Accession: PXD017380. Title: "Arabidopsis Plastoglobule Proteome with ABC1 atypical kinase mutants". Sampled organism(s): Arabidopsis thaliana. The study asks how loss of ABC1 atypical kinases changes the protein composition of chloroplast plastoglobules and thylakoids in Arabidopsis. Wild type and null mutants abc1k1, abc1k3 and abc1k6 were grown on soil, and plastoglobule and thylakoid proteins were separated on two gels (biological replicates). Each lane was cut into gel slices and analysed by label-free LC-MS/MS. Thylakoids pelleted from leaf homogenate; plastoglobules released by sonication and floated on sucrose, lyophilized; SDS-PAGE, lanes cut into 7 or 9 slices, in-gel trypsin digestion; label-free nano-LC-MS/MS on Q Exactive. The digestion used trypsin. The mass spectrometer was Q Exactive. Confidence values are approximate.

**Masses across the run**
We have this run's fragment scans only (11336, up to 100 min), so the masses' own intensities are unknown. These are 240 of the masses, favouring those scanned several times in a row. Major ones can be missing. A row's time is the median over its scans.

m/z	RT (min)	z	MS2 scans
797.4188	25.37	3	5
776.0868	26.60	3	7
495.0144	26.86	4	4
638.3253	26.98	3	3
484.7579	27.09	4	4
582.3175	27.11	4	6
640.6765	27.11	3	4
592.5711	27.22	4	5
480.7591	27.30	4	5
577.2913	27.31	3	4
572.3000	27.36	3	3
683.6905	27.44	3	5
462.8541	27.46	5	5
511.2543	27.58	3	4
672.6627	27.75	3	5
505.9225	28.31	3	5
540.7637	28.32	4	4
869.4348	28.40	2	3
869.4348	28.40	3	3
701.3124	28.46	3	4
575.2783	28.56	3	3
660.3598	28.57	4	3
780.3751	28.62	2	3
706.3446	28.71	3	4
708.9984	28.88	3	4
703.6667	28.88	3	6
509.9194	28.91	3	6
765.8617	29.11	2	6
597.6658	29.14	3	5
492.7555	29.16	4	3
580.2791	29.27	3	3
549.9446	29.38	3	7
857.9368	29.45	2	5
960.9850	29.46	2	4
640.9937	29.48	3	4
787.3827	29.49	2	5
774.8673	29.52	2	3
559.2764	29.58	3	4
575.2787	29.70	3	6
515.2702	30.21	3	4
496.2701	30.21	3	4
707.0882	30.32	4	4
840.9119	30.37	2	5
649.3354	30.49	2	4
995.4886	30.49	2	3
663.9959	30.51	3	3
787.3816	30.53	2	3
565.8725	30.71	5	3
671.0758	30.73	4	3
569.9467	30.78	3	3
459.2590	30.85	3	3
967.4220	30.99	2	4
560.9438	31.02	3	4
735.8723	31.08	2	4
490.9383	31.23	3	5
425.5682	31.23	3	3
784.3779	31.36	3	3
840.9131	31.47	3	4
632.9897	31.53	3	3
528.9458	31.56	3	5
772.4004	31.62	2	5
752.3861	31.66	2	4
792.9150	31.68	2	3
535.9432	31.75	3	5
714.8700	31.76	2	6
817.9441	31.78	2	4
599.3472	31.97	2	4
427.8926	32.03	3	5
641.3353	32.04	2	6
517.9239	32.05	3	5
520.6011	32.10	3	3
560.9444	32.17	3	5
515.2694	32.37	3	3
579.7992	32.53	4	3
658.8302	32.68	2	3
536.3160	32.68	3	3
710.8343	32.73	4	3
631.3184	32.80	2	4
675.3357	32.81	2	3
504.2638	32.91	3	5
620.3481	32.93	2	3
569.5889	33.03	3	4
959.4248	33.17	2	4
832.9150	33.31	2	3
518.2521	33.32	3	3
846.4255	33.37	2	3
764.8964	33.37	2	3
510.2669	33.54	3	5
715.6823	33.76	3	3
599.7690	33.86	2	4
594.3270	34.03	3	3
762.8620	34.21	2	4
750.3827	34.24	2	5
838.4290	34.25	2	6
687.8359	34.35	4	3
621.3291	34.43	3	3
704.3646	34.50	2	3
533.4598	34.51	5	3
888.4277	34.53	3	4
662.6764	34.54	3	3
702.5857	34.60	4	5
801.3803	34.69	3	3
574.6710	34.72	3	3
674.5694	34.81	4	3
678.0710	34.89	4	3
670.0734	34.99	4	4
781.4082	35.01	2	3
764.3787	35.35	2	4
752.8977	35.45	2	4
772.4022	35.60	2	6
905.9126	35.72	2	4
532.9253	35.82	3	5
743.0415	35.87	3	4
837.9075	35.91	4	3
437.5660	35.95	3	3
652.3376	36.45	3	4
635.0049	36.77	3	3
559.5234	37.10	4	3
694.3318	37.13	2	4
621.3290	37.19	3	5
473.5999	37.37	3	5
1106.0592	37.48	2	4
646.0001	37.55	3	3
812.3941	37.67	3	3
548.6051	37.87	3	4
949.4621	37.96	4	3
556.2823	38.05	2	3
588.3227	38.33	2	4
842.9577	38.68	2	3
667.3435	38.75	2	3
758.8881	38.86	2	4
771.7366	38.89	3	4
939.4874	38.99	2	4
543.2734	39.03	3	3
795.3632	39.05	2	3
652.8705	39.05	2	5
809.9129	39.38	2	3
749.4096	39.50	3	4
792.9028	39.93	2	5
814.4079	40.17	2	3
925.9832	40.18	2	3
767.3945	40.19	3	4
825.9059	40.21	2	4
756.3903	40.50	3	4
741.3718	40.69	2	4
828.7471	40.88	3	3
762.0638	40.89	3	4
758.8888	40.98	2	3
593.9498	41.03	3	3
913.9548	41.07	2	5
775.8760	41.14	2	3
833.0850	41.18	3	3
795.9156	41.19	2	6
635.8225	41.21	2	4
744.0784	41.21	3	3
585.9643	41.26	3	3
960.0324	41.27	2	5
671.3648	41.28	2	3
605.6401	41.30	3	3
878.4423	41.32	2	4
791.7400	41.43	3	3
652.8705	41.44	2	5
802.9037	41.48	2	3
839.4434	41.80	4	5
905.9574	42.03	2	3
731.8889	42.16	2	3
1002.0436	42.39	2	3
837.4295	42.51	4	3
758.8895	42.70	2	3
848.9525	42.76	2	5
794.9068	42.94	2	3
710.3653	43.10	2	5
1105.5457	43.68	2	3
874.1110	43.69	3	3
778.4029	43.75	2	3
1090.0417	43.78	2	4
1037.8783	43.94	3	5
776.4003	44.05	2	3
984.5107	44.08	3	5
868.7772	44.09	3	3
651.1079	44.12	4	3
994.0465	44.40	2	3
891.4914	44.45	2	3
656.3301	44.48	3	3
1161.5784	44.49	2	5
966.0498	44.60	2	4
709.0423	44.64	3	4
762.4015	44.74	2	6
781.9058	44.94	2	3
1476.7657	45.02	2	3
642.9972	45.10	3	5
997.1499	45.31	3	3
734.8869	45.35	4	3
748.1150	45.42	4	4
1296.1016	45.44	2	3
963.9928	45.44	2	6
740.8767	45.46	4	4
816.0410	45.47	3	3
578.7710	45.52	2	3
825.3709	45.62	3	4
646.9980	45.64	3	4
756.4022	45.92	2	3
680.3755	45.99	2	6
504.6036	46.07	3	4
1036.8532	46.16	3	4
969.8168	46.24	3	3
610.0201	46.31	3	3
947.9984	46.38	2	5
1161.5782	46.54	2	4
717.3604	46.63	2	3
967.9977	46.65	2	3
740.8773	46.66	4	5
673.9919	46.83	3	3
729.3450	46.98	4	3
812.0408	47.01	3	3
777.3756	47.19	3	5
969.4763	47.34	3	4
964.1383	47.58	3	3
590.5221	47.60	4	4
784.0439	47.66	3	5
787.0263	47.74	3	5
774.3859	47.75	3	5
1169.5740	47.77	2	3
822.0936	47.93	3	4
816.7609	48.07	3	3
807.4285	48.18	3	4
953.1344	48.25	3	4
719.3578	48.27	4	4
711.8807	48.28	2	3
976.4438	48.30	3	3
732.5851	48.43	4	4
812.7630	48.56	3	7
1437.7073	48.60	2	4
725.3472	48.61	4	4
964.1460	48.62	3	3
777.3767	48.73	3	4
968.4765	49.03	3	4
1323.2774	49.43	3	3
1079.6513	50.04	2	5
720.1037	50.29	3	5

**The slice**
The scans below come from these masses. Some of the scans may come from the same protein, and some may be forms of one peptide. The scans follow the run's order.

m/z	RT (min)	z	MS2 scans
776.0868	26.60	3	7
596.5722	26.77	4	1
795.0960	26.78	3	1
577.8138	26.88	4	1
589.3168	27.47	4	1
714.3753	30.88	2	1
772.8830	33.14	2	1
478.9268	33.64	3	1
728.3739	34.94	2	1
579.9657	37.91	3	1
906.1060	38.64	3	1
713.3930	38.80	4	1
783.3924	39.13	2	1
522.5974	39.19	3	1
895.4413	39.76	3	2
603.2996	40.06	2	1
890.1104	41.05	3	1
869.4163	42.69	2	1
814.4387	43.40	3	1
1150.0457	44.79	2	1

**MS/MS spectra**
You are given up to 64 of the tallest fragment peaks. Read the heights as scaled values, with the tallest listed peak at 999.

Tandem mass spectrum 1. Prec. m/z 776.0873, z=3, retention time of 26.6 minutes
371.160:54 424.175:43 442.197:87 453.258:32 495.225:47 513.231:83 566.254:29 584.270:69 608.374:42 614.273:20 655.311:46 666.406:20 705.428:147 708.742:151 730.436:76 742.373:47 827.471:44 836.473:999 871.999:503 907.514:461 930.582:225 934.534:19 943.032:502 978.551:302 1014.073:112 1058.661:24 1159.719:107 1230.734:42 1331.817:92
What each peak is:
b4 371.160
b5-H2O 424.175
b5 442.197
b6-H2O 495.225
b6 513.231
b7-H2O 566.254
b7 584.270
y6 608.374
b8 655.311
y13 2+ 666.406
y7 705.428
y15 2+ 730.436
y17-H2O 2+ 827.471
y17 2+ 836.473
y18 2+ 871.999
y19 2+ 907.514
y9 930.582
y20-NH3 2+ 934.534
y20 2+ 943.032
y21 2+ 978.551
y22 2+ 1014.073
y10 1058.661
y11 1159.719
y12 1230.734
y13 1331.817
Proposed peptides:
#1 DSPAAAAAPDGATATKPKPPPIGPK: confident

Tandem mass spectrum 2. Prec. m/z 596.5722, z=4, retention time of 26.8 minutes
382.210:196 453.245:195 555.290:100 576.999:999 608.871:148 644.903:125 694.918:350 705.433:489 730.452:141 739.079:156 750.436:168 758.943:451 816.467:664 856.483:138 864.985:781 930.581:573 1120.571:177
What each peak is:
int. PAAAA 382.210
int. PAAAAA 453.245
y17 3+ 576.999
y11 2+ 608.871
y13 2+ 694.918
y7 705.433
y15-NH3 2+ 750.436
y15 2+ 758.943
y16 2+ 816.467
y17-NH3 2+ 856.483
y17 2+ 864.985
y9 930.581
Proposed peptides:
#1 DSPAAAAAPDGATATK(cam)PKPPPIGPK: unlikely

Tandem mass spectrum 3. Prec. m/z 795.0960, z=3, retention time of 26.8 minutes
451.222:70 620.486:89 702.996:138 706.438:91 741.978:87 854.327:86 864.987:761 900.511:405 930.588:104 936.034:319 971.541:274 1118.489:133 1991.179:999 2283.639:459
What each peak is:
y17 2+ 864.987
y18 2+ 900.511
y9 930.588
y19 2+ 936.034
y20 2+ 971.541
Proposed peptides:
#1 DSPAAAAAPDGATATK(cam)PKPPPIGPK: unlikely

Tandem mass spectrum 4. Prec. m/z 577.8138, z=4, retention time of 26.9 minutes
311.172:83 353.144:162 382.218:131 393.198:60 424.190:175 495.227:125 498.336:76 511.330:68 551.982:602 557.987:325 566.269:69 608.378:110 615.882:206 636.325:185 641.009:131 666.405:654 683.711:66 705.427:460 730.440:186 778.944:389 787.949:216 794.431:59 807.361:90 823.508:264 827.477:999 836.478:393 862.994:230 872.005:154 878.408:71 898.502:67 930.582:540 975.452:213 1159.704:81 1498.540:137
Against scan 1, the neutral mass is about 18.01 Da lighter. Shared peaks include that scan's y6, y7, y9, y11, y13 2+, y15 2+, y17 2+ and y18 2+. Shifted by that mass: that scan's b4 to 353.144, b5 to 424.190, b6 to 495.227.
What each peak is:
int. PAAA 311.172
b4 353.144
b5 424.190
b6 495.227
y5 511.330
y17 3+ 557.987
y6 608.378
y12 2+ 615.882
y13 2+ 666.405
y7 705.427
y15 2+ 730.440
y16-H2O 2+ 778.944
y16 2+ 787.949
y17-H2O 2+ 827.477
y17 2+ 836.478
y18-H2O 2+ 862.994
y18 2+ 872.005
y19-H2O 2+ 898.502
y9 930.582
y11 1159.704
Proposed peptides:
#1 D(-h2o)SPAAAAAPDGATATKPKPPPIGPK: possible
#2 DS(-h2o)PAAAAAPDGATATKPKPPPIGPK: unlikely
#3 DSPAAAAAPD(-h2o)GATATKPKPPPIGPK: unlikely

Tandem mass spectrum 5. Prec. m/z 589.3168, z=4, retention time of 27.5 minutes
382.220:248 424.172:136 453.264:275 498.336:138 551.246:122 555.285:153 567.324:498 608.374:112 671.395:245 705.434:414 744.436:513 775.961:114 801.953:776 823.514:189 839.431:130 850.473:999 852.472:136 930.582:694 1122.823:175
What each peak is:
y17 3+ 567.324
y6 608.374
y13-H2O 2+ 671.395
y7 705.434
y15 2+ 744.436
y16 2+ 801.953
y17 2+ 850.473
y9 930.582
Proposed peptides:
#1 DSPAAAAAPDGATATK(fo)PKPPPIGPK: unlikely
#2 DSPAAAAAPDGAT(fo)ATKPKPPPIGPK: unlikely
#3 DSPAAAAAPDGATAT(fo)KPKPPPIGPK: unlikely

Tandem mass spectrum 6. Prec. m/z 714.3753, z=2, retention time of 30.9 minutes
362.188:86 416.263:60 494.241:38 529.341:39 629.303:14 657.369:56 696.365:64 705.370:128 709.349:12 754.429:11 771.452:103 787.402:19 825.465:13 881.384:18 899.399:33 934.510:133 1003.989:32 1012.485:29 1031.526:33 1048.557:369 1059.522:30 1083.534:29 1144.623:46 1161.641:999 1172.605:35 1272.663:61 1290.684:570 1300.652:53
What each peak is:
b3-H2O 362.188
y4 416.263
b4 494.241
y5 529.341
parent-H2O 2+ 705.370
y7-NH3 754.429
y7 771.452
b7-H2O 881.384
b7 899.399
y8 934.510
b8 1012.485
y9-NH3 1031.526
y9 1048.557
b9 1083.534
y10-NH3 1144.623
y10 1161.641
y11-H2O 1272.663
y11 1290.684
Proposed peptides:
#1 HELNYNQIALGR: confident

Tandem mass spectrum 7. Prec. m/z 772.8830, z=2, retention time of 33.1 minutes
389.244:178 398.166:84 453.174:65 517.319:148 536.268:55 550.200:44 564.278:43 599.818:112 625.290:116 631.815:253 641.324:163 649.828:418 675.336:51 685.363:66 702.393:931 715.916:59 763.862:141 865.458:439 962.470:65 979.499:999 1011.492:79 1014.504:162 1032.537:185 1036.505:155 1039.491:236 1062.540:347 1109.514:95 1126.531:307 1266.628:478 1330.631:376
What each peak is:
y4 517.319
y6-NH3 685.363
y6 702.393
y7 865.458
y8-NH3 962.470
y8 979.499
y9-CH4SO 1062.540
y9-NH3 1109.514
y9 1126.531
y11-CH4SO 1266.628
y11 1330.631
Proposed peptides:
#1 ITGFM(ox)NYGQQTLR: confident

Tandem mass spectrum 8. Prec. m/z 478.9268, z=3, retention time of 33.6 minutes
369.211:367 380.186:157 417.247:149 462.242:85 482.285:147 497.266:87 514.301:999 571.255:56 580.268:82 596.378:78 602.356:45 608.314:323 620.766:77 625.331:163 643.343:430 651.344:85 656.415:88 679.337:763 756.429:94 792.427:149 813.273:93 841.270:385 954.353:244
What each peak is:
y3 417.247
y4 514.301
y5-H2O 625.331
y5 643.343
a6 651.344
b6 679.337
y6 756.429
b7 792.427
Proposed peptides:
#1 HELVEAIEPLER: confident

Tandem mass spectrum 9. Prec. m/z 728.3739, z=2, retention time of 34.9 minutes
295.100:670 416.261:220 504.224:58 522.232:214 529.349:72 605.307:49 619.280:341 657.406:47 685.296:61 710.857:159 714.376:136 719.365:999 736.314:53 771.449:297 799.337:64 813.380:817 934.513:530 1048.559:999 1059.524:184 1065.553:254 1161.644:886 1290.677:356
Against scan 6, the neutral mass is about 28.00 Da heavier. The peaks in common include scan 6's y4, y5, y7, y8, y9, y10 and y11. Moved by the same mass: scan 6's b4 to 522.232.
What each peak is:
b2 295.100
y4 416.261
b4-H2O 504.224
b4 522.232
y5 529.349
y6 657.406
b5 685.296
parent-H2O 2+ 719.365
y7 771.449
b6 799.337
y8 934.513
y9 1048.559
y10 1161.644
y11 1290.677
Proposed peptides:
#1 (fo)-HELNYNQIALGR: probable

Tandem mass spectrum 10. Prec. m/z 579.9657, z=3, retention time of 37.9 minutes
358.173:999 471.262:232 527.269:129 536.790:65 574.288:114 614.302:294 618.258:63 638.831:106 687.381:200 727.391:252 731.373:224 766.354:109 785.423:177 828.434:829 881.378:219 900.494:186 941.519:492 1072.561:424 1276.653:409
What each peak is:
y8 2+ 471.262
y4 527.269
y9 2+ 536.790
parent-NH3 3+ 574.288
y5 614.302
y11 2+ 638.831
y6 727.391
y13 2+ 731.373
y7 828.434
y8 941.519
y9 1072.561
y11 1276.653
Proposed peptides:
#1 YIGQGFMITLSHTNR: confident

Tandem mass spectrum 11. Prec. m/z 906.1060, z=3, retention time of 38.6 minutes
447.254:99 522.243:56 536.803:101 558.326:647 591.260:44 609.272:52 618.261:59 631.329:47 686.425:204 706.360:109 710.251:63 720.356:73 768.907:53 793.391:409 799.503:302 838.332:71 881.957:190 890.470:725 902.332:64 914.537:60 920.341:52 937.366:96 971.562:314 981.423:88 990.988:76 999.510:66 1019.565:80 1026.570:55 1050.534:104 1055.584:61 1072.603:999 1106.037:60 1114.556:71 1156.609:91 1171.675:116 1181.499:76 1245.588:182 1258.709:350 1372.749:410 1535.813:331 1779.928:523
What each peak is:
y10 2+ 536.803
y5 558.326
int. PFYNS 609.272
b5 618.261
y6 686.425
y7 799.503
y16-NH3 2+ 881.957
y16 2+ 890.470
y8 914.537
b7-NH3 920.341
b7 937.366
y9 971.562
y17-NH3 2+ 990.988
y17 2+ 999.510
y10-NH3 1055.584
y10 1072.603
y19-NH3 2+ 1106.037
y19 2+ 1114.556
y11 1171.675
b9 1181.499
y12 1258.709
y13 1372.749
y14 1535.813
y16 1779.928
Proposed peptides:
#1 VQNM(ox)ETW(diox)PFYNSVTGDIKPLNSK: probable

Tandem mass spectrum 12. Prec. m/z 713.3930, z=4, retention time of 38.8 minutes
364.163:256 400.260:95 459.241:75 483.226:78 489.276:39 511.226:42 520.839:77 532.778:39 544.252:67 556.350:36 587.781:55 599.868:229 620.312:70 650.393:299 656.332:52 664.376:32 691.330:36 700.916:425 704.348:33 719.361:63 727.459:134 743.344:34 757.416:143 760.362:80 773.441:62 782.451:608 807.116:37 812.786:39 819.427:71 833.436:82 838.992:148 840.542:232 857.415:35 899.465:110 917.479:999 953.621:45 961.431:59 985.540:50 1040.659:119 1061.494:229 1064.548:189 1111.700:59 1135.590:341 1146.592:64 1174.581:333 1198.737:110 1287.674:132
What each peak is:
y3 400.260
y9 2+ 520.839
y10 2+ 556.350
b10 2+ 587.781
y11 2+ 599.868
y12 2+ 650.393
y13 2+ 700.916
y6 727.459
y14-H2O 2+ 773.441
y14 2+ 782.451
y21 3+ 812.786
y15 2+ 838.992
y7 840.542
y8 953.621
y9 1040.659
b9 1061.494
y10 1111.700
b10 1174.581
y11 1198.737
b11 1287.674
Proposed peptides:
#1 SDLVNGKW(diox)ELIYTTSASILQAKKPR: likely

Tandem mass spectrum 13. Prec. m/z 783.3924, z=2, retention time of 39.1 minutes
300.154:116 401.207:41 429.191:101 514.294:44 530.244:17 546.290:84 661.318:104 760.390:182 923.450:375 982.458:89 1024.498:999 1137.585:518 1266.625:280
What each peak is:
b3 300.154
y4 546.290
y5 661.318
y6 760.390
y7 923.450
y8 1024.498
y9 1137.585
y10 1266.625
Proposed peptides:
#1 GELEITYVDEELR: confident

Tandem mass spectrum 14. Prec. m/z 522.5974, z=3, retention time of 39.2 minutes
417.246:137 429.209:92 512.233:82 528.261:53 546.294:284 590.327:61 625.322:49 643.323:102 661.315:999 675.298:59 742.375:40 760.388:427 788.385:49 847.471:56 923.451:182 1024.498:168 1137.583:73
Same neutral mass as scan 13, in a different charge state and at about the same time. Shared peaks include that scan's y4, y5, y6, y7, y8 and y9.
What each peak is:
y3 417.246
y4 546.294
b6-H2O 625.322
b6 643.323
y5 661.315
y6-H2O 742.375
y6 760.388
b7-H2O 788.385
y7 923.451
y8 1024.498
y9 1137.583
Proposed peptides:
#1 GELEITYVDEELR: confident

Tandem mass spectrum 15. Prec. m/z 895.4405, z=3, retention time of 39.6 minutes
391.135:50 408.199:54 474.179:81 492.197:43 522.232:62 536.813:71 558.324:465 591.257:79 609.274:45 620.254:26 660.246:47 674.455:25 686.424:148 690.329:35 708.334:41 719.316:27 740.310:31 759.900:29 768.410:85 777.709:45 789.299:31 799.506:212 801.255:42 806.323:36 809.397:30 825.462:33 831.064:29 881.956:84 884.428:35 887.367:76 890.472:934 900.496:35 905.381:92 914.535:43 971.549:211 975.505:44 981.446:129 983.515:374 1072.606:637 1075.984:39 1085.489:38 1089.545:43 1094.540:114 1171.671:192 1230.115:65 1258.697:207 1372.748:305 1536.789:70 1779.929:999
Compared with scan 11, the neutral mass is about 32.00 Da lighter. Shared peaks include scan 11's y9, y10, y10 2+, y11, y12, y13, y16 and y16 2+. Moved by the same mass, divided by the ion's charge: scan 11's b7 to 905.381, y17 2+ to 983.515.
What each peak is:
y10 2+ 536.813
y5 558.324
y6 686.424
int. PFYNSV 708.334
b6 719.316
y14-NH3 2+ 759.900
y14 2+ 768.410
y7 799.506
y16-NH3 2+ 881.956
b7-H2O 887.367
y16 2+ 890.472
b7 905.381
y8 914.535
y9 971.549
y17 2+ 983.515
y10 1072.606
y19-H2O 2+ 1089.545
y11 1171.671
y12 1258.697
y13 1372.748
y16 1779.929
Proposed peptides:
#1 VQNM(ox)ETWPFYNSVTGDIKPLNSK: confident

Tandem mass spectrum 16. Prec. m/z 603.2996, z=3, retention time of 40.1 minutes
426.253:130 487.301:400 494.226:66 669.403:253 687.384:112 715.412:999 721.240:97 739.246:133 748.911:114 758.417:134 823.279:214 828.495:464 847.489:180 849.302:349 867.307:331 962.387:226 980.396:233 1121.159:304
What each peak is:
y4 487.301
y6 715.412
b8-H2O 721.240
b8 739.246
y7 828.495
b9-H2O 849.302
b9 867.307
b10-H2O 962.387
b10 980.396
Proposed peptides:
#1 GATASPDDQLLIDQLAR + an aluminium ion in place of three protons (+23.958 Da) (site open): possible

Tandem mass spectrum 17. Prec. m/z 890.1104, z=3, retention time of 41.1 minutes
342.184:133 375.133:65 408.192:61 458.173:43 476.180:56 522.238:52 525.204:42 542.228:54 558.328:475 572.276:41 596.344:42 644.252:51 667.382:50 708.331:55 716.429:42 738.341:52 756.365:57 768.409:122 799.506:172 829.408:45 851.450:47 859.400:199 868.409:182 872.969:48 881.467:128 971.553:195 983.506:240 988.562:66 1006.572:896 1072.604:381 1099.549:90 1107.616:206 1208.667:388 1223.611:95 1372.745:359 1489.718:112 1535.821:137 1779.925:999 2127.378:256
Compared with scan 15, the neutral mass is about 15.99 Da lighter. The peaks in common include scan 15's y5, y7, y9, y10, y13, y14 2+, y16 and y17 2+.
What each peak is:
int. NME 375.133
int. PFY 408.192
int. NMET 476.180
int. PFYN 522.238
y5 558.328
y14 2+ 768.409
y7 799.506
y16-H2O 2+ 881.467
y9 971.553
y17 2+ 983.506
y10 1072.604
y13 1372.745
y14 1535.821
y16 1779.925
Proposed peptides:
#1 VQNMETWPFYNSVTGDIKPLNSK: probable

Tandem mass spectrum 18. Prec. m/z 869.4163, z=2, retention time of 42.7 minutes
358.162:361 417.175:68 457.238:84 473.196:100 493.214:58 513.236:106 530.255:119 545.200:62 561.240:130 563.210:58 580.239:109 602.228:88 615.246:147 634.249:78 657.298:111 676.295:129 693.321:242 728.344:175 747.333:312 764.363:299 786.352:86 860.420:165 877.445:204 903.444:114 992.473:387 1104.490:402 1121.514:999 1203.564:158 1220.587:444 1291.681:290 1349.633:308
What each peak is:
int. LDE 358.162
int. STNN 417.175
b5-NH3 513.236
b5 530.255
b6-NH3 676.295
b6 693.321
y7-H2O 728.344
b7-NH3 747.333
b7 764.363
parent-H2O 2+ 860.420
b8 877.445
b9 992.473
b10-NH3 1104.490
b10 1121.514
b11-NH3 1203.564
b11 1220.587
b12 1349.633
Proposed peptides:
#1 ISTNNYALDEVEEVAA: confident

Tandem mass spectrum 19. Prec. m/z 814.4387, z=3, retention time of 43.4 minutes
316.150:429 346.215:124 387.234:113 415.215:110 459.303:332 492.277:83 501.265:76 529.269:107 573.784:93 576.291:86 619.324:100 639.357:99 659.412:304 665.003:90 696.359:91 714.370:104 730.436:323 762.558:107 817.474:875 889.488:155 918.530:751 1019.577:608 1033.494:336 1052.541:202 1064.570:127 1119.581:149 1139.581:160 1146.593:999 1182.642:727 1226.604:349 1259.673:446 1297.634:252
What each peak is:
b3 316.150
y3 346.215
b4 415.215
a5 501.265
b5 529.269
b10 2+ 573.784
y12-H2O 2+ 639.357
y6 659.412
b7-H2O 696.359
b7 714.370
y7 730.436
y8 817.474
y9 918.530
y10 1019.577
b9 1033.494
b21-NH3 2+ 1139.581
b10 1146.593
y11 1182.642
b11 1259.673
Proposed peptides:
#1 SDLVNGKW(kyn)ELIYTTSASILQAK: probable

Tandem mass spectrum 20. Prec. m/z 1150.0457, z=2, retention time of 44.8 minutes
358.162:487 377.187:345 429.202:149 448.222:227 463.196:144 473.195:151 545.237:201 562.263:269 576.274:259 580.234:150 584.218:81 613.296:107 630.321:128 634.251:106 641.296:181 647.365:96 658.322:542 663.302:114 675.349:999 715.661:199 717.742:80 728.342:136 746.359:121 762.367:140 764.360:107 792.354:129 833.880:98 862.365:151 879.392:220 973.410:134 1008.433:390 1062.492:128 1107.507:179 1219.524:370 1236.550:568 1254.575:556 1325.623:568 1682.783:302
Compared with scan 18, the neutral mass is about 561.26 Da heavier. Moved by the same mass: scan 18's b6 to 1254.575 (b11 here), b7 to 1325.623 (b12 here), b10 to 1682.783 (b15 here).
What each peak is:
int. LDE 358.162
b3 377.187
int. ALDE 429.202
b4 448.222
int. NYAN 463.196
b5-NH3 545.237
b5 562.263
b6-NH3 658.322
b6 675.349
y7-H2O 728.342
y7 746.359
b7 762.367
b11-H2O 1236.550
b11 1254.575
b12 1325.623
b15 1682.783
Proposed peptides:
#1 VNYANISTNNYALDEVEEVAA: probable

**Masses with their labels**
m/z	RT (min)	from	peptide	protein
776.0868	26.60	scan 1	DSPAAAAAPDGATATKPKPPPIGPK	PSAE1
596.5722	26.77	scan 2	DSPAAAAAPDGATATK(cam)PKPPPIGPK (only a guess)	PSAE1, if the peptide is right
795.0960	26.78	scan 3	DSPAAAAAPDGATATK(cam)PKPPPIGPK (only a guess)	PSAE1, if the peptide is right
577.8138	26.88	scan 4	D(-h2o)SPAAAAAPDGATATKPKPPPIGPK (site uncertain)	PSAE1
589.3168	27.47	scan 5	DSPAAAAAPDGATATK(fo)PKPPPIGPK (only a guess)	PSAE1, if the peptide is right
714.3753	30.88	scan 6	HELNYNQIALGR	ndhI
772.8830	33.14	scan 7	ITGFM(ox)NYGQQTLR	ndhI
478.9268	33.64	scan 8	HELVEAIEPLER	a variant or close relative of PAP4
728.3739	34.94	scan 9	(fo)-HELNYNQIALGR	ndhI
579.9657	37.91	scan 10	YIGQGFMITLSHTNR	ndhI
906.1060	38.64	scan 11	VQNM(ox)ETW(diox)PFYNSVTGDIKPLNSK	PAP4
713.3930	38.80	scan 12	SDLVNGKW(diox)ELIYTTSASILQAKKPR (uncertain)	PAP4, if the peptide is right
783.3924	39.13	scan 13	GELEITYVDEELR	PAP4 (or a close relative)
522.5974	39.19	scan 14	GELEITYVDEELR	PAP4 (or a close relative)
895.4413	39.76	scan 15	VQNM(ox)ETWPFYNSVTGDIKPLNSK	PAP4
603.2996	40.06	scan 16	GATASPDDQLLIDQLAR with an aluminium ion in place of three protons (+23.958 Da) (unlocalised) (only a guess)	a variant or close relative of PAP4, if the peptide is right
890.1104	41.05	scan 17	VQNMETWPFYNSVTGDIKPLNSK	PAP4
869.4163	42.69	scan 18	ISTNNYALDEVEEVAA	PSAE1
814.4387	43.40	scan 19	SDLVNGKW(kyn)ELIYTTSASILQAK	PAP4
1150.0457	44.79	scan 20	VNYANISTNNYALDEVEEVAA	PSAE1

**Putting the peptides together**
- Scans 1, 4, 18 and 20: 3 peptides of Photosystem I reaction center subunit IV A, chloroplastic (PSAE1, Q9S831). These scans cover residues 58-82 and 123-143 of its 143 residues. Scans 2, 3 and 5 may belong here too.
- Scans 6, 7, 9 and 10: 3 peptides of NAD(P)H-quinone oxidoreductase subunit I, chloroplastic (ndhI, P56755). These scans cover residues 5-17, 21-35 and 133-144 of its 172 residues.
- Scans 8, 11, 13, 14, 15, 17 and 19: 4 peptides of Probable plastid-lipid-associated protein 4, chloroplastic (PAP4, Q9LU85) or of its close relatives. Scans 12 and 16 may belong here too.